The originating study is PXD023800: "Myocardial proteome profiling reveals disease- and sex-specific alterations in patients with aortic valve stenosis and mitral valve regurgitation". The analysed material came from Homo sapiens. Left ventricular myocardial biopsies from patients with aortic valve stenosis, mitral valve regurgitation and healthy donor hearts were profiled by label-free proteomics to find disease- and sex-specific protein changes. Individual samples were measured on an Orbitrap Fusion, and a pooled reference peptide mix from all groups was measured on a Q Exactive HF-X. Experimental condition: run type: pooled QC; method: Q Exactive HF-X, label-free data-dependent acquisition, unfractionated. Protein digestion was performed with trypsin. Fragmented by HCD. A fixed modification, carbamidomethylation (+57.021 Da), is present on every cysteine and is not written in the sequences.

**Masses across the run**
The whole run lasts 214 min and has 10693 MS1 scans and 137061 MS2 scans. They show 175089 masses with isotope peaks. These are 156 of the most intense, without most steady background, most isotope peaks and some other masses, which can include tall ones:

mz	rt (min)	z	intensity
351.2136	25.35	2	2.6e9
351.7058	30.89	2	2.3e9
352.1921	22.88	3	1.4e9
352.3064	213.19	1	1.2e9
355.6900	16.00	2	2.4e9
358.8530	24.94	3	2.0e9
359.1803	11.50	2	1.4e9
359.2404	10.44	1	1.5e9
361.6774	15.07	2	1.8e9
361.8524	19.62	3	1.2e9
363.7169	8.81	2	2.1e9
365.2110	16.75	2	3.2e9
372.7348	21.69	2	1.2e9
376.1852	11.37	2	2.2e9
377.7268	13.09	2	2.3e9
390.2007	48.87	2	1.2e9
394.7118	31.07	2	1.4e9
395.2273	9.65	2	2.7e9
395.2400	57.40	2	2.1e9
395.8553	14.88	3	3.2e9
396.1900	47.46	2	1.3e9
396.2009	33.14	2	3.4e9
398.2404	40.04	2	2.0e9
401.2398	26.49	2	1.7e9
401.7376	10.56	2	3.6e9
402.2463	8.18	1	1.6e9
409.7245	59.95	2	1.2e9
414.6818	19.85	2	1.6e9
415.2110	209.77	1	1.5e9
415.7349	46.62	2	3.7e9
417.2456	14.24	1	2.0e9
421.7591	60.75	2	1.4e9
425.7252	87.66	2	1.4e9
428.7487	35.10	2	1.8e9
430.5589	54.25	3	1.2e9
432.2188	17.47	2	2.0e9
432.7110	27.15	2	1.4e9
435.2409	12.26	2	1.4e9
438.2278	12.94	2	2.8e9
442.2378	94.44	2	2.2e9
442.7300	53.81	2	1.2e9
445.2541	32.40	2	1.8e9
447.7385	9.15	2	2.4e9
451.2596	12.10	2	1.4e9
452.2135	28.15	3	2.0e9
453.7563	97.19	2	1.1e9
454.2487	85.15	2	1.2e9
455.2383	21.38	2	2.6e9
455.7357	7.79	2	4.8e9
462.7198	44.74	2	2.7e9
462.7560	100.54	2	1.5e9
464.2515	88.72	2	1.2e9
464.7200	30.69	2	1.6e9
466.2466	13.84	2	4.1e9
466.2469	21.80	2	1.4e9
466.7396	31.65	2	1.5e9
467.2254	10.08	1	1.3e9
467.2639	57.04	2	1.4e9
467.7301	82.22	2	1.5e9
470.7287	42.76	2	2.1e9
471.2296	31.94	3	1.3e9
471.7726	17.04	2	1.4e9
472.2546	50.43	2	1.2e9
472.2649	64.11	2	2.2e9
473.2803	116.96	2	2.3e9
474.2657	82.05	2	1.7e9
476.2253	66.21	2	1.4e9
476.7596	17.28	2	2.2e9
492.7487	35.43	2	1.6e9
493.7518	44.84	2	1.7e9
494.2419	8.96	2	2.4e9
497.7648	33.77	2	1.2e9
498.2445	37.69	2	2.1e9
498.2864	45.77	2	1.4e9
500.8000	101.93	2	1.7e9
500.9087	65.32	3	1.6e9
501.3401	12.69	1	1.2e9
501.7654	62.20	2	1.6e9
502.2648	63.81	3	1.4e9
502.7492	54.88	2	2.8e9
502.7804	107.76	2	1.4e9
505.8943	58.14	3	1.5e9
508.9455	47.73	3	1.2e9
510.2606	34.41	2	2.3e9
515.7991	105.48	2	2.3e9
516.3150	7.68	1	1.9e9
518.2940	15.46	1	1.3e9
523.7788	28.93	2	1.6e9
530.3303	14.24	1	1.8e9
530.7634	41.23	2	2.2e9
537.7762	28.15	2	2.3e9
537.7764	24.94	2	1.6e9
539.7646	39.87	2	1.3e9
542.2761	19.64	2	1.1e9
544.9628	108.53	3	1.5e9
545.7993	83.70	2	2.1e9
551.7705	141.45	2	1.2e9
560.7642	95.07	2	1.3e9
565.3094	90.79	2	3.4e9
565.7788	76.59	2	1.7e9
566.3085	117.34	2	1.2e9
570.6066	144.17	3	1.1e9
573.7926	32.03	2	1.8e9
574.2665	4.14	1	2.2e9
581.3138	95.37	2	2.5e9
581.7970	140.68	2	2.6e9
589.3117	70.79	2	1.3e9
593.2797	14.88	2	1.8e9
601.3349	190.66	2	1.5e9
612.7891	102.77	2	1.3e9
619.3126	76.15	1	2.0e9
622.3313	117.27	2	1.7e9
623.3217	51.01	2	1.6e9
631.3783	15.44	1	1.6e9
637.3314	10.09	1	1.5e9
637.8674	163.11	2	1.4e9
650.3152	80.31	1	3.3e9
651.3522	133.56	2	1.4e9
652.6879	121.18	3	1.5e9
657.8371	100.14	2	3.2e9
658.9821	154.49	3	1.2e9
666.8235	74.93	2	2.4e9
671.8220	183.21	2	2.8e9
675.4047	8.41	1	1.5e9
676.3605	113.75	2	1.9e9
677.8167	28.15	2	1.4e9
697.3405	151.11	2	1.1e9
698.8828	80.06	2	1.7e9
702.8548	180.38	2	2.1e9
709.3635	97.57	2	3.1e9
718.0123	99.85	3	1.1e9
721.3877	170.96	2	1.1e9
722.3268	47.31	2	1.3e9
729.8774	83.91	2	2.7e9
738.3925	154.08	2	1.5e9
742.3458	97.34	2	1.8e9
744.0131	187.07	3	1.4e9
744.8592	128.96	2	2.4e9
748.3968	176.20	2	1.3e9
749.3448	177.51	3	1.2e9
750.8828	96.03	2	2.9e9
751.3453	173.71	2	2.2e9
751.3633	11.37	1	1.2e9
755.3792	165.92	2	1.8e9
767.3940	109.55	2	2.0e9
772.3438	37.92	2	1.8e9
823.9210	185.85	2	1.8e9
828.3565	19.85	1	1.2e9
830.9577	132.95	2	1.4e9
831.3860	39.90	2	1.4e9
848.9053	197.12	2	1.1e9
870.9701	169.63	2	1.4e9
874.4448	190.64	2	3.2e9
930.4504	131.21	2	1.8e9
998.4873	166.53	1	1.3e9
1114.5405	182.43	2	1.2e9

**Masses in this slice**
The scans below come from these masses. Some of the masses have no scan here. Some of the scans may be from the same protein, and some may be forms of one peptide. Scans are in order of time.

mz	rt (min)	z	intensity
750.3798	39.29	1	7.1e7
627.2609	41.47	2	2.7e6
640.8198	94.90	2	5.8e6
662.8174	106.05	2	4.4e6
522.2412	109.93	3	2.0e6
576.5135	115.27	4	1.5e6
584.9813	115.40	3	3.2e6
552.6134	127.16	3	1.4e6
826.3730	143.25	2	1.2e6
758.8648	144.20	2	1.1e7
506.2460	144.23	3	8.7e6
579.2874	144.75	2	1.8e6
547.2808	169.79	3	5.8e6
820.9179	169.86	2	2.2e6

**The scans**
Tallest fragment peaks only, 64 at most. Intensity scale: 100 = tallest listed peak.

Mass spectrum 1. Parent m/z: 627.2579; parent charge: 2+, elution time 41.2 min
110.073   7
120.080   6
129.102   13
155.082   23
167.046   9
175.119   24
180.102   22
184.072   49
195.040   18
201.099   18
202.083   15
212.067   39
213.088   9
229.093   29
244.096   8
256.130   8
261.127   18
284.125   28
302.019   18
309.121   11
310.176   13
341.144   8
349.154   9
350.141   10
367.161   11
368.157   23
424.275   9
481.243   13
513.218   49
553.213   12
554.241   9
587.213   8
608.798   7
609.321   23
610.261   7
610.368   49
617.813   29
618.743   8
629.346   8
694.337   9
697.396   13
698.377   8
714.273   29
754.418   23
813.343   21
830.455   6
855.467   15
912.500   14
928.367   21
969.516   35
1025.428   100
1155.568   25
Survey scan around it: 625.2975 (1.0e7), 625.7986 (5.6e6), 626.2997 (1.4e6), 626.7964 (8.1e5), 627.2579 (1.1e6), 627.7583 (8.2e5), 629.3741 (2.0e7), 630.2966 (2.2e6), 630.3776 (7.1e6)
Matches:
  NNPDVCDEYK | very strong
From: Ankyrin repeat domain-containing protein 1 (ANKRD1, Q15327)
Ions assigned:
110.073   7 = unassigned
120.080   6 = unassigned
129.102   13 = y1-H2O
155.082   23 = unassigned
167.046   9 = unassigned
175.119   24 = unassigned
180.102   22 = unassigned
184.072   49 = unassigned
195.040   18 = unassigned
201.099   18 = a2
202.083   15 = unassigned
212.067   39 = b2-NH3
213.088   9 = unassigned
229.093   29 = b2
244.096   8 = unassigned
256.130   8 = unassigned
261.127   18 = unassigned
284.125   28 = unassigned
302.019   18 = unassigned
309.121   11 = b3-NH3
310.176   13 = y2
341.144   8 = unassigned
349.154   9 = unassigned
350.141   10 = unassigned
367.161   11 = unassigned
368.157   23 = unassigned
424.275   9 = unassigned
481.243   13 = unassigned
513.218   49 = y8 2+
553.213   12 = unassigned
554.241   9 = y4
587.213   8 = int. PDVCD
608.798   7 = unassigned
609.321   23 = unassigned
610.261   7 = unassigned
610.368   49 = unassigned
617.813   29 = unassigned
618.743   8 = prec-NH3 2+
629.346   8 = unassigned
694.337   9 = unassigned
697.396   13 = unassigned
698.377   8 = unassigned
714.273   29 = y5
754.418   23 = unassigned
813.343   21 = y6
830.455   6 = unassigned
855.467   15 = unassigned
912.500   14 = unassigned
928.367   21 = y7
969.516   35 = unassigned
1025.428   100 = y8
1155.568   25 = unassigned

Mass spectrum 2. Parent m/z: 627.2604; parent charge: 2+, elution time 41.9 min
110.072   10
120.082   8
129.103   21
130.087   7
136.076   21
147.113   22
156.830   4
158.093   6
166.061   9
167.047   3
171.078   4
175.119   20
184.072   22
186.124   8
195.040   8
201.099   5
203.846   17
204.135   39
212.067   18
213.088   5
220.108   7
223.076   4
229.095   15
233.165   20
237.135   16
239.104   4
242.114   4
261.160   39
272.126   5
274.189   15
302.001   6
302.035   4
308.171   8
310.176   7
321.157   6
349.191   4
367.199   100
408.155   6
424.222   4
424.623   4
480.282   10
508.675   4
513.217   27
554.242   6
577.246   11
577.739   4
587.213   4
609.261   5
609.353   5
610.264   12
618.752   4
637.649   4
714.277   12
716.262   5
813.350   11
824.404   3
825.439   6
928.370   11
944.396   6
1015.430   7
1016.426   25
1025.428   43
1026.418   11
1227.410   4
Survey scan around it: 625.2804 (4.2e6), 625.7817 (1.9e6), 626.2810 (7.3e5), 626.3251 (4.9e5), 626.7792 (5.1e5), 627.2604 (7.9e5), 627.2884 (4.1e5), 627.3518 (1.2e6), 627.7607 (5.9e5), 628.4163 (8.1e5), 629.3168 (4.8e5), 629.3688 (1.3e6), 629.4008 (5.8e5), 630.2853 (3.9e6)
The same precursor as scan 1. Shared peaks include that scan's b2, y2, y4, y5, y6, y7, y8 and y8 2+.
Matches:
  NNPDVCDEYK | very strong
From: Ankyrin repeat domain-containing protein 1 (ANKRD1, Q15327)
Ions assigned:
110.072   10 = unassigned
120.082   8 = unassigned
129.103   21 = y1-H2O
130.087   7 = y1-NH3
136.076   21 = Imm-Y
147.113   22 = y1
156.830   4 = unassigned
158.093   6 = unassigned
166.061   9 = unassigned
167.047   3 = unassigned
171.078   4 = unassigned
175.119   20 = unassigned
184.072   22 = unassigned
186.124   8 = unassigned
195.040   8 = unassigned
201.099   5 = a2
203.846   17 = unassigned
204.135   39 = unassigned
212.067   18 = b2-NH3
213.088   5 = unassigned
220.108   7 = unassigned
223.076   4 = unassigned
229.095   15 = b2
233.165   20 = unassigned
237.135   16 = unassigned
239.104   4 = unassigned
242.114   4 = unassigned
261.160   39 = unassigned
272.126   5 = unassigned
274.189   15 = unassigned
302.001   6 = unassigned
302.035   4 = unassigned
308.171   8 = unassigned
310.176   7 = y2
321.157   6 = unassigned
349.191   4 = unassigned
367.199   100 = unassigned
408.155   6 = unassigned
424.222   4 = unassigned
424.623   4 = unassigned
480.282   10 = unassigned
508.675   4 = unassigned
513.217   27 = y8 2+
554.242   6 = y4
577.246   11 = unassigned
577.739   4 = unassigned
587.213   4 = int. PDVCD
609.261   5 = unassigned
609.353   5 = unassigned
610.264   12 = unassigned
618.752   4 = prec-NH3 2+
637.649   4 = unassigned
714.277   12 = y5
716.262   5 = int. PDVCDE
813.350   11 = y6
824.404   3 = unassigned
825.439   6 = unassigned
928.370   11 = y7
944.396   6 = unassigned
1015.430   7 = unassigned
1016.426   25 = unassigned
1025.428   43 = y8
1026.418   11 = unassigned
1227.410   4 = unassigned

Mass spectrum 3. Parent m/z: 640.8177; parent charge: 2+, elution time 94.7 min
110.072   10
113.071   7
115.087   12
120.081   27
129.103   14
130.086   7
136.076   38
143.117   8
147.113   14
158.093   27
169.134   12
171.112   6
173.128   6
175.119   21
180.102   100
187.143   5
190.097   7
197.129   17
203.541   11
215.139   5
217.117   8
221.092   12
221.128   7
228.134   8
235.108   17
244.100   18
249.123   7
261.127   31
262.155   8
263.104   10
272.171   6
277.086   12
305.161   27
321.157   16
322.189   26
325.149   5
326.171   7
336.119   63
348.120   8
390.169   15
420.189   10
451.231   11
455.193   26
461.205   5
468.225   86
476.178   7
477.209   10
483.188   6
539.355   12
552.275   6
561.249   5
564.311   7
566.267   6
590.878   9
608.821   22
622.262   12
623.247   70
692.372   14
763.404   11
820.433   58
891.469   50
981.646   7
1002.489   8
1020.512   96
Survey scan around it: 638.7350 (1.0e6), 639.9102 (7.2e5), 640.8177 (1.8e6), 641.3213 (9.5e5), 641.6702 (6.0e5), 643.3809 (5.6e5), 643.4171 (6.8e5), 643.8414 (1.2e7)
Matches:
  LM[Oxidation]EAGAQIEFR | very strong
From: Ankyrin repeat domain-containing protein 1 (ANKRD1, Q15327)
Ions assigned:
110.072   10 = unassigned
113.071   7 = unassigned
115.087   12 = unassigned
120.081   27 = Imm-F
129.103   14 = unassigned
130.086   7 = unassigned
136.076   38 = unassigned
143.117   8 = unassigned
147.113   14 = unassigned
158.093   27 = y1-NH3
169.134   12 = unassigned
171.112   6 = unassigned
173.128   6 = unassigned
175.119   21 = y1
180.102   100 = unassigned
187.143   5 = unassigned
190.097   7 = unassigned
197.129   17 = b2-CH4SO
203.541   11 = unassigned
215.139   5 = unassigned
217.117   8 = unassigned
221.092   12 = unassigned
221.128   7 = unassigned
228.134   8 = unassigned
235.108   17 = unassigned
244.100   18 = unassigned
249.123   7 = unassigned
261.127   31 = b2
262.155   8 = unassigned
263.104   10 = unassigned
272.171   6 = unassigned
277.086   12 = unassigned
305.161   27 = y2-NH3
321.157   16 = unassigned
322.189   26 = y2
325.149   5 = unassigned
326.171   7 = b3-CH4SO
336.119   63 = unassigned
348.120   8 = int. M[Oxidation]EA
390.169   15 = b3
420.189   10 = unassigned
451.231   11 = y3
455.193   26 = unassigned
461.205   5 = b4
468.225   86 = unassigned
476.178   7 = unassigned
477.209   10 = unassigned
483.188   6 = unassigned
539.355   12 = unassigned
552.275   6 = unassigned
561.249   5 = unassigned
564.311   7 = y4
566.267   6 = unassigned
590.878   9 = unassigned
608.821   22 = prec-CH4SO 2+
622.262   12 = unassigned
623.247   70 = unassigned
692.372   14 = y5
763.404   11 = y6
820.433   58 = y7
891.469   50 = y8
981.646   7 = unassigned
1002.489   8 = unassigned
1020.512   96 = y9

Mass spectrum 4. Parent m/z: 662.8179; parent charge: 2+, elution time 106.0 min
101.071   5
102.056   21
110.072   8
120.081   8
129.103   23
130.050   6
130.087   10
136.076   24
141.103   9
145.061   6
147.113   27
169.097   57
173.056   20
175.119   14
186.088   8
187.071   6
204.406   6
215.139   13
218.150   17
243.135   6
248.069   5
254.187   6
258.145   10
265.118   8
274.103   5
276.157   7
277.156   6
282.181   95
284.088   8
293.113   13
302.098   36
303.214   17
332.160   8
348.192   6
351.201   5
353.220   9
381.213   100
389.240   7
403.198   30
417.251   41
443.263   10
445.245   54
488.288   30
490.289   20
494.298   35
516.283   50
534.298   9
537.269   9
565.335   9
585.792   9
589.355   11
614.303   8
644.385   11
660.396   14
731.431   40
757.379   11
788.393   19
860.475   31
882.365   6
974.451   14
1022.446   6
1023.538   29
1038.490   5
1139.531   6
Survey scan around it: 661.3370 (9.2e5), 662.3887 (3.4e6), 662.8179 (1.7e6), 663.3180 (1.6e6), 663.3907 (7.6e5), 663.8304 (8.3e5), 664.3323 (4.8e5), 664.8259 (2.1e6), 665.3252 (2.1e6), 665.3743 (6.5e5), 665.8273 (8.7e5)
Matches:
  DGEYEAAVTLEK | very strong
From: Ankyrin repeat domain-containing protein 1 (ANKRD1, Q15327)
Ions assigned:
101.071   5 = unassigned
102.056   21 = Imm-E
110.072   8 = unassigned
120.081   8 = unassigned
129.103   23 = y1-H2O
130.050   6 = unassigned
130.087   10 = y1-NH3
136.076   24 = Imm-Y
141.103   9 = unassigned
145.061   6 = a2
147.113   27 = y1
169.097   57 = unassigned
173.056   20 = b2
175.119   14 = unassigned
186.088   8 = unassigned
187.071   6 = unassigned
204.406   6 = unassigned
215.139   13 = unassigned
218.150   17 = unassigned
243.135   6 = unassigned
248.069   5 = unassigned
254.187   6 = unassigned
258.145   10 = y2-H2O
265.118   8 = unassigned
274.103   5 = a3
276.157   7 = y2
277.156   6 = unassigned
282.181   95 = unassigned
284.088   8 = b3-H2O
293.113   13 = unassigned
302.098   36 = b3
303.214   17 = unassigned
332.160   8 = unassigned
348.192   6 = unassigned
351.201   5 = unassigned
353.220   9 = unassigned
381.213   100 = unassigned
389.240   7 = y3
403.198   30 = unassigned
417.251   41 = unassigned
443.263   10 = unassigned
445.245   54 = unassigned
488.288   30 = unassigned
490.289   20 = y4
494.298   35 = unassigned
516.283   50 = unassigned
534.298   9 = unassigned
537.269   9 = unassigned
565.335   9 = unassigned
585.792   9 = unassigned
589.355   11 = y5
614.303   8 = unassigned
644.385   11 = unassigned
660.396   14 = y6
731.431   40 = y7
757.379   11 = unassigned
788.393   19 = unassigned
860.475   31 = y8
882.365   6 = unassigned
974.451   14 = unassigned
1022.446   6 = unassigned
1023.538   29 = y9
1038.490   5 = unassigned
1139.531   6 = unassigned

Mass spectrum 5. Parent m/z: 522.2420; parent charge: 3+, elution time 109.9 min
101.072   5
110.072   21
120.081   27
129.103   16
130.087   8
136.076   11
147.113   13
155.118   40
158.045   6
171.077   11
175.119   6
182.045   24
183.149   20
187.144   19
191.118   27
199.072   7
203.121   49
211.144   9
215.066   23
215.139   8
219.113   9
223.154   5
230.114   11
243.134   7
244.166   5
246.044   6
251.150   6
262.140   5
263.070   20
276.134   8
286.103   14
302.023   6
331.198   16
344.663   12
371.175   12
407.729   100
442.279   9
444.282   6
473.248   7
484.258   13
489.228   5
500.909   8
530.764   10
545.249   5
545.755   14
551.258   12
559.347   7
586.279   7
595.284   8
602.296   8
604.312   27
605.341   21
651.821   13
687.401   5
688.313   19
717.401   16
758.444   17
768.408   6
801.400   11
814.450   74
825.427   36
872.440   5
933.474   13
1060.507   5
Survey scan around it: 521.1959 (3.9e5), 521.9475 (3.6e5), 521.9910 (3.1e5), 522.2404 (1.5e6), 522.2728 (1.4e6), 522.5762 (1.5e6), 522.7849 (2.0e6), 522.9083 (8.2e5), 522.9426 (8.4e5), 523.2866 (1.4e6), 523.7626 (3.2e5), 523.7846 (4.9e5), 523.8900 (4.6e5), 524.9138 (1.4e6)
Matches:
  DM[Oxidation]LESTAIHW[Dioxidation]ASR | strong
From: Ankyrin repeat domain-containing protein 1 (ANKRD1, Q15327)
Ions assigned:
101.072   5 = unassigned
110.072   21 = Imm-H
120.081   27 = unassigned
129.103   16 = unassigned
130.087   8 = unassigned
136.076   11 = unassigned
147.113   13 = unassigned
155.118   40 = unassigned
158.045   6 = unassigned
171.077   11 = unassigned
175.119   6 = y1
182.045   24 = unassigned
183.149   20 = unassigned
187.144   19 = unassigned
191.118   27 = unassigned
199.072   7 = b2-CH4SO
203.121   49 = unassigned
211.144   9 = unassigned
215.066   23 = unassigned
215.139   8 = unassigned
219.113   9 = unassigned
223.154   5 = unassigned
230.114   11 = unassigned
243.134   7 = unassigned
244.166   5 = unassigned
246.044   6 = unassigned
251.150   6 = unassigned
262.140   5 = unassigned
263.070   20 = b2
276.134   8 = y4 2+
286.103   14 = unassigned
302.023   6 = unassigned
331.198   16 = unassigned
344.663   12 = y5 2+
371.175   12 = unassigned
407.729   100 = unassigned
442.279   9 = unassigned
444.282   6 = unassigned
473.248   7 = unassigned
484.258   13 = unassigned
489.228   5 = unassigned
500.909   8 = prec-CH4SO 3+
530.764   10 = y9 2+
545.249   5 = unassigned
545.755   14 = unassigned
551.258   12 = y4
559.347   7 = unassigned
586.279   7 = y10-H2O 2+
595.284   8 = y10 2+
602.296   8 = unassigned
604.312   27 = unassigned
605.341   21 = unassigned
651.821   13 = y11 2+
687.401   5 = unassigned
688.313   19 = y5
717.401   16 = unassigned
758.444   17 = unassigned
768.408   6 = unassigned
801.400   11 = y6
814.450   74 = unassigned
825.427   36 = unassigned
872.440   5 = y7
933.474   13 = unassigned
1060.507   5 = y9

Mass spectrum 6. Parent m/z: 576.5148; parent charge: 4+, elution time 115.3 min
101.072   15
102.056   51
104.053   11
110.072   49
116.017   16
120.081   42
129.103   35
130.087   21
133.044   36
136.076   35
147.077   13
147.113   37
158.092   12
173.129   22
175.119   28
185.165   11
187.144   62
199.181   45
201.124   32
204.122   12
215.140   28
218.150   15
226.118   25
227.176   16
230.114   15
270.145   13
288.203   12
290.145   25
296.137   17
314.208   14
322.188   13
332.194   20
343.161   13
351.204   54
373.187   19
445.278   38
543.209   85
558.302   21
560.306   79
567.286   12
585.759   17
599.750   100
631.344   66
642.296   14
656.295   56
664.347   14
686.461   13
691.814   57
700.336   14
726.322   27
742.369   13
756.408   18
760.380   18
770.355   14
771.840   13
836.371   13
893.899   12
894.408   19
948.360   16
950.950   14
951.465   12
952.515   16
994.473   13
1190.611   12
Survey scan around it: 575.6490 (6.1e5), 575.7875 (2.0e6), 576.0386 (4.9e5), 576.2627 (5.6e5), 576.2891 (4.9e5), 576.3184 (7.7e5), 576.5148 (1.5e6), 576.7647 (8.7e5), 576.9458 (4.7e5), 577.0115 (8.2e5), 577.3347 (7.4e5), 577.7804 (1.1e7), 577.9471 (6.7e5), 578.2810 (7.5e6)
Matches:
  TGHYECAEHLIACEADLNAK as its M+1 isotope | very strong
From: Ankyrin repeat domain-containing protein 1 (ANKRD1, Q15327)
Ions assigned:
101.072   15 = unassigned
102.056   51 = Imm-E
104.053   11 = unassigned
110.072   49 = Imm-H
116.017   16 = unassigned
120.081   42 = unassigned
129.103   35 = y1-H2O
130.087   21 = y1-NH3
133.044   36 = Imm-C(cam)
136.076   35 = Imm-Y
147.077   13 = unassigned
147.113   37 = y1
158.092   12 = unassigned
173.129   22 = unassigned
175.119   28 = unassigned
185.165   11 = unassigned
187.144   62 = unassigned
199.181   45 = int. LI-CO
201.124   32 = y2-NH3
204.122   12 = unassigned
215.140   28 = unassigned
218.150   15 = y2
226.118   25 = unassigned
227.176   16 = int. LI
230.114   15 = unassigned
270.145   13 = unassigned
288.203   12 = unassigned
290.145   25 = unassigned
296.137   17 = b3
314.208   14 = unassigned
322.188   13 = unassigned
332.194   20 = y3
343.161   13 = int. DLN
351.204   54 = unassigned
373.187   19 = unassigned
445.278   38 = y4
543.209   85 = b9 2+
558.302   21 = unassigned
560.306   79 = y5
567.286   12 = unassigned
585.759   17 = unassigned
599.750   100 = b10 2+
631.344   66 = y6
642.296   14 = unassigned
656.295   56 = b11 2+
664.347   14 = unassigned
686.461   13 = unassigned
691.814   57 = b12 2+
700.336   14 = unassigned
726.322   27 = unassigned
742.369   13 = y13 2+
756.408   18 = unassigned
760.380   18 = y7
770.355   14 = unassigned
771.840   13 = unassigned
836.371   13 = unassigned
893.899   12 = unassigned
894.408   19 = unassigned
948.360   16 = b8
950.950   14 = unassigned
951.465   12 = unassigned
952.515   16 = unassigned
994.473   13 = unassigned
1190.611   12 = unassigned

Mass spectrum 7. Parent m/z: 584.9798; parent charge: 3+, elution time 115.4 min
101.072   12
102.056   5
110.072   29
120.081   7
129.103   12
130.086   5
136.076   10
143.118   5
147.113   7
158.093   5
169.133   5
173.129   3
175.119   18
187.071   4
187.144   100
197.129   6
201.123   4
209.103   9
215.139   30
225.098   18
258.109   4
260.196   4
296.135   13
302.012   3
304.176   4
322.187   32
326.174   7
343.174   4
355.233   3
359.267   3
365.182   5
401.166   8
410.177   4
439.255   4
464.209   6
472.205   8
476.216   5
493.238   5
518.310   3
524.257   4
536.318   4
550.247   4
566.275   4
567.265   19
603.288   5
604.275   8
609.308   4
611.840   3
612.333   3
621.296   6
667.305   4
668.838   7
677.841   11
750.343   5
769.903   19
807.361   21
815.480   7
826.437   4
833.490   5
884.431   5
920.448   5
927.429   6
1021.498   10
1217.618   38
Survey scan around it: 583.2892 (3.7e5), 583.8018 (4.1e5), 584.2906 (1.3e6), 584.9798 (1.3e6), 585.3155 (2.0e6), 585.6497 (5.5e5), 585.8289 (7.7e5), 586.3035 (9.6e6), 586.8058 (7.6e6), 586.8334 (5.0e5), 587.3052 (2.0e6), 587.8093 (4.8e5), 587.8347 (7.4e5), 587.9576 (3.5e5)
Matches:
  TLLAHPVTLGEQQW[Dioxidation]K | strong
From: Ankyrin repeat domain-containing protein 1 (ANKRD1, Q15327)
Ions assigned:
101.072   12 = Imm-Q
102.056   5 = Imm-E
110.072   29 = Imm-H
120.081   7 = unassigned
129.103   12 = y1-H2O
130.086   5 = y1-NH3
136.076   10 = unassigned
143.118   5 = unassigned
147.113   7 = y1
158.093   5 = unassigned
169.133   5 = unassigned
173.129   3 = int. VT-CO
175.119   18 = unassigned
187.071   4 = int. GE
187.144   100 = a2
197.129   6 = b2-H2O
201.123   4 = int. VT
209.103   9 = int. AH
215.139   30 = b2
225.098   18 = unassigned
258.109   4 = int. EQ
260.196   4 = unassigned
296.135   13 = unassigned
302.012   3 = unassigned
304.176   4 = unassigned
322.187   32 = int. LAH
326.174   7 = unassigned
343.174   4 = unassigned
355.233   3 = unassigned
359.267   3 = unassigned
365.182   5 = y2
401.166   8 = unassigned
410.177   4 = unassigned
439.255   4 = unassigned
464.209   6 = unassigned
472.205   8 = unassigned
476.216   5 = y3-NH3
493.238   5 = y3
518.310   3 = b5-H2O
524.257   4 = unassigned
536.318   4 = b5
550.247   4 = unassigned
566.275   4 = unassigned
567.265   19 = unassigned
603.288   5 = y4-H2O
604.275   8 = y4-NH3
609.308   4 = y10 2+
611.840   3 = unassigned
612.333   3 = unassigned
621.296   6 = y4
667.305   4 = unassigned
668.838   7 = y11-H2O 2+
677.841   11 = y11 2+
750.343   5 = y5
769.903   19 = y13 2+
807.361   21 = y6
815.480   7 = b8-H2O
826.437   4 = y14 2+
833.490   5 = b8
884.431   5 = unassigned
920.448   5 = y7
927.429   6 = unassigned
1021.498   10 = y8
1217.618   38 = y10

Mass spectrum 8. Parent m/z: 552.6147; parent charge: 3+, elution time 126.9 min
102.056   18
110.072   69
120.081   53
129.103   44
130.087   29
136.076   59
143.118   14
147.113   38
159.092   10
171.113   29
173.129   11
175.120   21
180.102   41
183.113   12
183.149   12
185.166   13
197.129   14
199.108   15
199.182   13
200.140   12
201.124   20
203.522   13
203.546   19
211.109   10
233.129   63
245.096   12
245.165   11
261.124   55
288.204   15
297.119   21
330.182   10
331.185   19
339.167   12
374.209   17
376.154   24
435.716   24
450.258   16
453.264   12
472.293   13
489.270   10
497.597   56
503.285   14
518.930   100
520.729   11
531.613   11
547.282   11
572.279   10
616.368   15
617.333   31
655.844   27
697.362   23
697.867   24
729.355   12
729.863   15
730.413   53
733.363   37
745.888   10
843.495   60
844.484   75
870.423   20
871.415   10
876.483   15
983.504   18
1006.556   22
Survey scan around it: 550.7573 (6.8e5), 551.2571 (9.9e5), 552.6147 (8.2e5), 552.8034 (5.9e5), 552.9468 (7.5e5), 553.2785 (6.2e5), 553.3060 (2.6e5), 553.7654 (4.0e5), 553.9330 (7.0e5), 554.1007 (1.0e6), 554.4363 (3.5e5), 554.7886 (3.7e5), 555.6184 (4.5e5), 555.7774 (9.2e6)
Matches:
  TPM[Oxidation]DLVLHWQNGTK | very strong
From: Ankyrin repeat domain-containing protein 1 (ANKRD1, Q15327)
Ions assigned:
102.056   18 = unassigned
110.072   69 = Imm-H
120.081   53 = unassigned
129.103   44 = y1-H2O
130.087   29 = y1-NH3
136.076   59 = unassigned
143.118   14 = unassigned
147.113   38 = y1
159.092   10 = Imm-W
171.113   29 = a2
173.129   11 = unassigned
175.120   21 = unassigned
180.102   41 = unassigned
183.113   12 = unassigned
183.149   12 = unassigned
185.166   13 = unassigned
197.129   14 = unassigned
199.108   15 = b2
199.182   13 = unassigned
200.140   12 = unassigned
201.124   20 = unassigned
203.522   13 = unassigned
203.546   19 = unassigned
211.109   10 = unassigned
233.129   63 = unassigned
245.096   12 = unassigned
245.165   11 = unassigned
261.124   55 = unassigned
288.204   15 = unassigned
297.119   21 = unassigned
330.182   10 = unassigned
331.185   19 = unassigned
339.167   12 = unassigned
374.209   17 = unassigned
376.154   24 = int. M[Oxidation]DL
435.716   24 = y7 2+
450.258   16 = unassigned
453.264   12 = unassigned
472.293   13 = unassigned
489.270   10 = unassigned
497.597   56 = unassigned
503.285   14 = unassigned
518.930   100 = y13 3+
520.729   11 = unassigned
531.613   11 = unassigned
547.282   11 = y5
572.279   10 = int. PM[Oxidation]DLV
616.368   15 = unassigned
617.333   31 = unassigned
655.844   27 = y11 2+
697.362   23 = y12-CH4SO 2+
697.867   24 = y12-CH4SO 2+ isotope
729.355   12 = y12 2+
729.863   15 = unassigned
730.413   53 = unassigned
733.363   37 = y6
745.888   10 = unassigned
843.495   60 = unassigned
844.484   75 = unassigned
870.423   20 = y7
871.415   10 = unassigned
876.483   15 = unassigned
983.504   18 = y8
1006.556   22 = unassigned

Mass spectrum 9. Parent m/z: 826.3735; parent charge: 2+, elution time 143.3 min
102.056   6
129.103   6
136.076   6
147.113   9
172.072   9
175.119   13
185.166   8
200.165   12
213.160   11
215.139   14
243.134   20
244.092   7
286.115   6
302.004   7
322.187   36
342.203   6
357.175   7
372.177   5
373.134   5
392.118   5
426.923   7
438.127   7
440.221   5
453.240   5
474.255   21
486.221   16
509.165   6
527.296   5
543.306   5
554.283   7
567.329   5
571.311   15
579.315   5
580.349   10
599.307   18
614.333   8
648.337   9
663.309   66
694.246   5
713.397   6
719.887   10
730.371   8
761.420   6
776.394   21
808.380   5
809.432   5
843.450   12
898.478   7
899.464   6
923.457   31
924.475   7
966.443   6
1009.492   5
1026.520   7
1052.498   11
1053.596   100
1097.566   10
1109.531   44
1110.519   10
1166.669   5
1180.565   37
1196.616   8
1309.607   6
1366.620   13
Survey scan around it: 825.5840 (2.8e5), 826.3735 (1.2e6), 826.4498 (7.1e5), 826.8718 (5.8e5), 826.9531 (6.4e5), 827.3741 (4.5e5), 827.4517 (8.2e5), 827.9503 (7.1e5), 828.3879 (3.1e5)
Matches:
  NGNGEAGEFLPEDFR | very strong
From: Ankyrin repeat domain-containing protein 1 (ANKRD1, Q15327)
Ions assigned:
102.056   6 = Imm-E
129.103   6 = unassigned
136.076   6 = unassigned
147.113   9 = unassigned
172.072   9 = b2
175.119   13 = y1
185.166   8 = unassigned
200.165   12 = unassigned
213.160   11 = unassigned
215.139   14 = unassigned
243.134   20 = unassigned
244.092   7 = unassigned
286.115   6 = b3
302.004   7 = unassigned
322.187   36 = y2
342.203   6 = unassigned
357.175   7 = unassigned
372.177   5 = unassigned
373.134   5 = unassigned
392.118   5 = unassigned
426.923   7 = unassigned
438.127   7 = unassigned
440.221   5 = unassigned
453.240   5 = unassigned
474.255   21 = unassigned
486.221   16 = unassigned
509.165   6 = unassigned
527.296   5 = unassigned
543.306   5 = unassigned
554.283   7 = unassigned
567.329   5 = unassigned
571.311   15 = unassigned
579.315   5 = unassigned
580.349   10 = unassigned
599.307   18 = unassigned
614.333   8 = unassigned
648.337   9 = unassigned
663.309   66 = y5
694.246   5 = unassigned
713.397   6 = unassigned
719.887   10 = unassigned
730.371   8 = unassigned
761.420   6 = unassigned
776.394   21 = y6
808.380   5 = unassigned
809.432   5 = unassigned
843.450   12 = unassigned
898.478   7 = unassigned
899.464   6 = unassigned
923.457   31 = y7
924.475   7 = unassigned
966.443   6 = unassigned
1009.492   5 = unassigned
1026.520   7 = unassigned
1052.498   11 = y8
1053.596   100 = unassigned
1097.566   10 = unassigned
1109.531   44 = y9
1110.519   10 = unassigned
1166.669   5 = unassigned
1180.565   37 = y10
1196.616   8 = unassigned
1309.607   6 = y11
1366.620   13 = y12

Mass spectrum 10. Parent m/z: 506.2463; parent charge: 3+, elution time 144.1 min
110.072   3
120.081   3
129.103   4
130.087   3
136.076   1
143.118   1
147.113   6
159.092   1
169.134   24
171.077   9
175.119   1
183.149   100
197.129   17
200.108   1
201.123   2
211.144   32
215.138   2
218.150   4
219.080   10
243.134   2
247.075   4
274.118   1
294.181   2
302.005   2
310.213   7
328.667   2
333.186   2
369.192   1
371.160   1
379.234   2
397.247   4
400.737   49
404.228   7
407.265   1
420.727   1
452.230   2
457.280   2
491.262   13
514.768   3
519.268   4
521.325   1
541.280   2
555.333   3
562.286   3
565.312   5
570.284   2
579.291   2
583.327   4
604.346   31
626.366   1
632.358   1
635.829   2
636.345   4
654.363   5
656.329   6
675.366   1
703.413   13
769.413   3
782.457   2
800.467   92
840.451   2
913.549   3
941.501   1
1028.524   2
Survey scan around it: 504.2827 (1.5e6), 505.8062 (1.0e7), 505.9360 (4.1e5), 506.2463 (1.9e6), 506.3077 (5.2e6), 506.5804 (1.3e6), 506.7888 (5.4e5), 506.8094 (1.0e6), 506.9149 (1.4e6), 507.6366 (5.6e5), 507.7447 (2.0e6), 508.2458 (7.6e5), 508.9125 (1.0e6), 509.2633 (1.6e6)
Matches:
  DMLESTAIHWASR | strong
From: Ankyrin repeat domain-containing protein 1 (ANKRD1, Q15327)
Ions assigned:
110.072   3 = Imm-H
120.081   3 = unassigned
129.103   4 = unassigned
130.087   3 = unassigned
136.076   1 = unassigned
143.118   1 = unassigned
147.113   6 = unassigned
159.092   1 = Imm-W
169.134   24 = unassigned
171.077   9 = unassigned
175.119   1 = y1
183.149   100 = unassigned
197.129   17 = unassigned
200.108   1 = unassigned
201.123   2 = unassigned
211.144   32 = unassigned
215.138   2 = unassigned
218.150   4 = unassigned
219.080   10 = a2
243.134   2 = unassigned
247.075   4 = b2
274.118   1 = unassigned
294.181   2 = unassigned
302.005   2 = unassigned
310.213   7 = unassigned
328.667   2 = y5 2+
333.186   2 = y3
369.192   1 = unassigned
371.160   1 = unassigned
379.234   2 = unassigned
397.247   4 = unassigned
400.737   49 = unassigned
404.228   7 = unassigned
407.265   1 = unassigned
420.727   1 = y7 2+
452.230   2 = unassigned
457.280   2 = unassigned
491.262   13 = unassigned
514.768   3 = y9 2+
519.268   4 = y4
521.325   1 = unassigned
541.280   2 = unassigned
555.333   3 = unassigned
562.286   3 = unassigned
565.312   5 = unassigned
570.284   2 = y10-H2O 2+
579.291   2 = y10 2+
583.327   4 = unassigned
604.346   31 = unassigned
626.366   1 = unassigned
632.358   1 = unassigned
635.829   2 = y11 2+
636.345   4 = unassigned
654.363   5 = unassigned
656.329   6 = y5
675.366   1 = unassigned
703.413   13 = unassigned
769.413   3 = y6
782.457   2 = unassigned
800.467   92 = unassigned
840.451   2 = y7
913.549   3 = unassigned
941.501   1 = y8
1028.524   2 = y9

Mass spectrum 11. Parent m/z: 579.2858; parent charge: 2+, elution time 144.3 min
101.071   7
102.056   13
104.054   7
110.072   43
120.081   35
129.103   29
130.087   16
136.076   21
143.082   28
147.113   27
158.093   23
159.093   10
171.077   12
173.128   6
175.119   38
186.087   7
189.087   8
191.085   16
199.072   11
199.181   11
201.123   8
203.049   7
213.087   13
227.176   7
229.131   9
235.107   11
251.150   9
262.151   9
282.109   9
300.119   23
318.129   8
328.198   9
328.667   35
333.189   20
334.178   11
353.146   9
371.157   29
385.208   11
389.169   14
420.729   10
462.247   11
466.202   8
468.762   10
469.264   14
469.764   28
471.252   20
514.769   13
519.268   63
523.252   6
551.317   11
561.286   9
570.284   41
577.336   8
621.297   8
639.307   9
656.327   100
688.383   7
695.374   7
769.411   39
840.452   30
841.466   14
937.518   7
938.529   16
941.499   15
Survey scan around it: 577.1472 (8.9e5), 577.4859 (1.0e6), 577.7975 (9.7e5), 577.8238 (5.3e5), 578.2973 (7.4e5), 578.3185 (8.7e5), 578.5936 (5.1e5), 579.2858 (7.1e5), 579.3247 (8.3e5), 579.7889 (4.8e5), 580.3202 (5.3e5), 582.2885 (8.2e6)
Against scan 10, the neutral mass is about 359.16 Da lighter. Recurring here: scan 10's y4, y5, y5 2+, y6, y7, y7 2+, y8 and y9 2+.
Matches:
  ESTAIHWASR | strong
From: Ankyrin repeat domain-containing protein 1 (ANKRD1, Q15327)
Ions assigned:
101.071   7 = unassigned
102.056   13 = a1
104.054   7 = unassigned
110.072   43 = Imm-H
120.081   35 = unassigned
129.103   29 = unassigned
130.087   16 = unassigned
136.076   21 = unassigned
143.082   28 = unassigned
147.113   27 = unassigned
158.093   23 = y1-NH3
159.093   10 = Imm-W
171.077   12 = unassigned
173.128   6 = unassigned
175.119   38 = y1
186.087   7 = unassigned
189.087   8 = a2
191.085   16 = unassigned
199.072   11 = b2-H2O
199.181   11 = unassigned
201.123   8 = unassigned
203.049   7 = unassigned
213.087   13 = unassigned
227.176   7 = unassigned
229.131   9 = unassigned
235.107   11 = unassigned
251.150   9 = int. IH
262.151   9 = y2
282.109   9 = unassigned
300.119   23 = b3-H2O
318.129   8 = b3
328.198   9 = unassigned
328.667   35 = y5 2+
333.189   20 = y3
334.178   11 = unassigned
353.146   9 = unassigned
371.157   29 = b4-H2O
385.208   11 = y6 2+
389.169   14 = b4
420.729   10 = y7 2+
462.247   11 = y8-H2O 2+
466.202   8 = unassigned
468.762   10 = unassigned
469.264   14 = unassigned
469.764   28 = unassigned
471.252   20 = y8 2+
514.769   13 = y9 2+
519.268   63 = y4
523.252   6 = unassigned
551.317   11 = unassigned
561.286   9 = unassigned
570.284   41 = prec-H2O 2+
577.336   8 = unassigned
621.297   8 = b6-H2O
639.307   9 = b6
656.327   100 = y5
688.383   7 = unassigned
695.374   7 = unassigned
769.411   39 = y6
840.452   30 = y7
841.466   14 = unassigned
937.518   7 = unassigned
938.529   16 = unassigned
941.499   15 = y8

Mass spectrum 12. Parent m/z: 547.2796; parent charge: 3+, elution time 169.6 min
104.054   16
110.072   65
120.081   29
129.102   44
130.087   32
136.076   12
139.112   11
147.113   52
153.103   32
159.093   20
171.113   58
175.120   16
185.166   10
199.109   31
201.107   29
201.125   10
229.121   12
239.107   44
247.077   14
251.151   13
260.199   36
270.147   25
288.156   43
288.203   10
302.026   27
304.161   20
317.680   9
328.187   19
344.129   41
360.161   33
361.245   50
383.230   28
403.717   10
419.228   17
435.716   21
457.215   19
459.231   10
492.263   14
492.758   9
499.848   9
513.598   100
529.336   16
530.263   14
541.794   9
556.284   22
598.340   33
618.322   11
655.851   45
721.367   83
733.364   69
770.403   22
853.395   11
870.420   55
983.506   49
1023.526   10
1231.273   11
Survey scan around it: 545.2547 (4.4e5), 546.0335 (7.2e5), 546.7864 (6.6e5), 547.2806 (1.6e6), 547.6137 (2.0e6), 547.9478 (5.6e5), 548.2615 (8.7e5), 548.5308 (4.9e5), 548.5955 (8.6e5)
Relative to scan 8, the neutral mass is about 16.01 Da lighter. The peaks in common include that scan's b2, y1, y6, y7, y7 2+, y8 and y11 2+. Shifted by that mass, divided by the ion's charge: scan 8's y12 2+ to 721.367, y13 3+ to 513.598.
Matches:
  TPMDLVLHWQNGTK | very strong
From: Ankyrin repeat domain-containing protein 1 (ANKRD1, Q15327)
Ions assigned:
104.054   16 = Imm-M
110.072   65 = Imm-H
120.081   29 = unassigned
129.102   44 = y1-H2O
130.087   32 = y1-NH3
136.076   12 = unassigned
139.112   11 = unassigned
147.113   52 = y1
153.103   32 = unassigned
159.093   20 = Imm-W
171.113   58 = a2
175.120   16 = unassigned
185.166   10 = unassigned
199.109   31 = b2
201.107   29 = unassigned
201.125   10 = int. DL-CO
229.121   12 = int. DL
239.107   44 = unassigned
247.077   14 = int. MD
251.151   13 = int. LH
260.199   36 = unassigned
270.147   25 = unassigned
288.156   43 = y3-NH3
288.203   10 = unassigned
302.026   27 = unassigned
304.161   20 = unassigned
317.680   9 = unassigned
328.187   19 = int. DLV
344.129   41 = int. PMD
360.161   33 = int. MDL
361.245   50 = unassigned
383.230   28 = unassigned
403.717   10 = unassigned
419.228   17 = y4
435.716   21 = y7 2+
457.215   19 = int. PMDL
459.231   10 = int. MDLV
492.263   14 = y8 2+
492.758   9 = unassigned
499.848   9 = unassigned
513.598   100 = y13 3+
529.336   16 = unassigned
530.263   14 = y5-NH3
541.794   9 = y9 2+
556.284   22 = int. PMDLV
598.340   33 = y10 2+
618.322   11 = unassigned
655.851   45 = y11 2+
721.367   83 = y12 2+
733.364   69 = y6
770.403   22 = b7
853.395   11 = y7-NH3
870.420   55 = y7
983.506   49 = y8
1023.526   10 = unassigned
1231.273   11 = unassigned

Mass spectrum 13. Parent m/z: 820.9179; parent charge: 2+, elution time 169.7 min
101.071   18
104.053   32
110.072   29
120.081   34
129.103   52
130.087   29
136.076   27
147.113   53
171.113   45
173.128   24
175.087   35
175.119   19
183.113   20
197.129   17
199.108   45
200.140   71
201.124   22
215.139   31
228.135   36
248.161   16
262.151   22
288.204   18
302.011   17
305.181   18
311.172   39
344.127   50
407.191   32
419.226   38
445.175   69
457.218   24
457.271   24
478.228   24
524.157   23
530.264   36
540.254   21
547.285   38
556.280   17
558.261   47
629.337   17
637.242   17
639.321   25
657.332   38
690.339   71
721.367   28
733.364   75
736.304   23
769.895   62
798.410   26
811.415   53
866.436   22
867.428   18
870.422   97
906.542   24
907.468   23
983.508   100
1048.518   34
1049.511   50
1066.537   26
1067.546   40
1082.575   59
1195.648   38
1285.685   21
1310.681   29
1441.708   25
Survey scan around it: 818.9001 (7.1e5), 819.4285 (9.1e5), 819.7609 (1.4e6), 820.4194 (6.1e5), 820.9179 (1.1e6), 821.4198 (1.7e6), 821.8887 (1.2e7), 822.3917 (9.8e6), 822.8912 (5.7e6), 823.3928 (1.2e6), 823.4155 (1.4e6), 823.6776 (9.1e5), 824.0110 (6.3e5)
Matches:
  TPMDLVLHWQNGTK as its M+1 isotope | very strong
From: Ankyrin repeat domain-containing protein 1 (ANKRD1, Q15327)
Ions assigned:
101.071   18 = Imm-Q
104.053   32 = Imm-M
110.072   29 = Imm-H
120.081   34 = unassigned
129.103   52 = y1-H2O
130.087   29 = y1-NH3
136.076   27 = unassigned
147.113   53 = y1
171.113   45 = a2
173.128   24 = unassigned
175.087   35 = unassigned
175.119   19 = unassigned
183.113   20 = unassigned
197.129   17 = unassigned
199.108   45 = b2
200.140   71 = unassigned
201.124   22 = unassigned
215.139   31 = unassigned
228.135   36 = unassigned
248.161   16 = y2
262.151   22 = unassigned
288.204   18 = unassigned
302.011   17 = unassigned
305.181   18 = y3
311.172   39 = unassigned
344.127   50 = int. PMD
407.191   32 = unassigned
419.226   38 = y4
445.175   69 = b4
457.218   24 = unassigned
457.271   24 = unassigned
478.228   24 = unassigned
524.157   23 = unassigned
530.264   36 = y5-NH3
540.254   21 = b5-H2O
547.285   38 = y5
556.280   17 = int. PMDLV
558.261   47 = b5
629.337   17 = a6
637.242   17 = unassigned
639.321   25 = b6-H2O
657.332   38 = b6
690.339   71 = unassigned
721.367   28 = y12 2+
733.364   75 = y6
736.304   23 = unassigned
769.895   62 = y13 2+
798.410   26 = unassigned
811.415   53 = prec-H2O 2+
866.436   22 = unassigned
867.428   18 = unassigned
870.422   97 = y7
906.542   24 = unassigned
907.468   23 = b8
983.508   100 = y8
1048.518   34 = unassigned
1049.511   50 = unassigned
1066.537   26 = unassigned
1067.546   40 = unassigned
1082.575   59 = y9
1195.648   38 = y10
1285.685   21 = unassigned
1310.681   29 = y11
1441.708   25 = y12

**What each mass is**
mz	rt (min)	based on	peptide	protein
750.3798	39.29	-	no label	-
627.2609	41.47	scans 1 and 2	NNPDVCDEYK	ANKRD1
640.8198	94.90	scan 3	LM[Oxidation]EAGAQIEFR	ANKRD1
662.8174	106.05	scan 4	DGEYEAAVTLEK	ANKRD1
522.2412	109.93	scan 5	DM[Oxidation]LESTAIHW[Dioxidation]ASR	ANKRD1
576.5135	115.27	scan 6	TGHYECAEHLIACEADLNAK as its M+1 isotope	ANKRD1
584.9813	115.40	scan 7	TLLAHPVTLGEQQW[Dioxidation]K	ANKRD1
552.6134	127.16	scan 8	TPM[Oxidation]DLVLHWQNGTK	ANKRD1
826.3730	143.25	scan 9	NGNGEAGEFLPEDFR	ANKRD1
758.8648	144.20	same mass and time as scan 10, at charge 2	DMLESTAIHWASR	ANKRD1
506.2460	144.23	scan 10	DMLESTAIHWASR	ANKRD1
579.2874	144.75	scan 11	ESTAIHWASR	ANKRD1
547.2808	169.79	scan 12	TPMDLVLHWQNGTK	ANKRD1
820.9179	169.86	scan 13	TPMDLVLHWQNGTK as its M+1 isotope	ANKRD1

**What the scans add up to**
- Scans 1, 2, 3, 4, 5, 6, 7, 8, 9, 10, 11, 12 and 13: 9 peptides of Ankyrin repeat domain-containing protein 1 (ANKRD1, Q15327). These scans cover residues 15-41, 47-61, 144-153, 172-195, 229-248 and 287-300 of its 319 residues.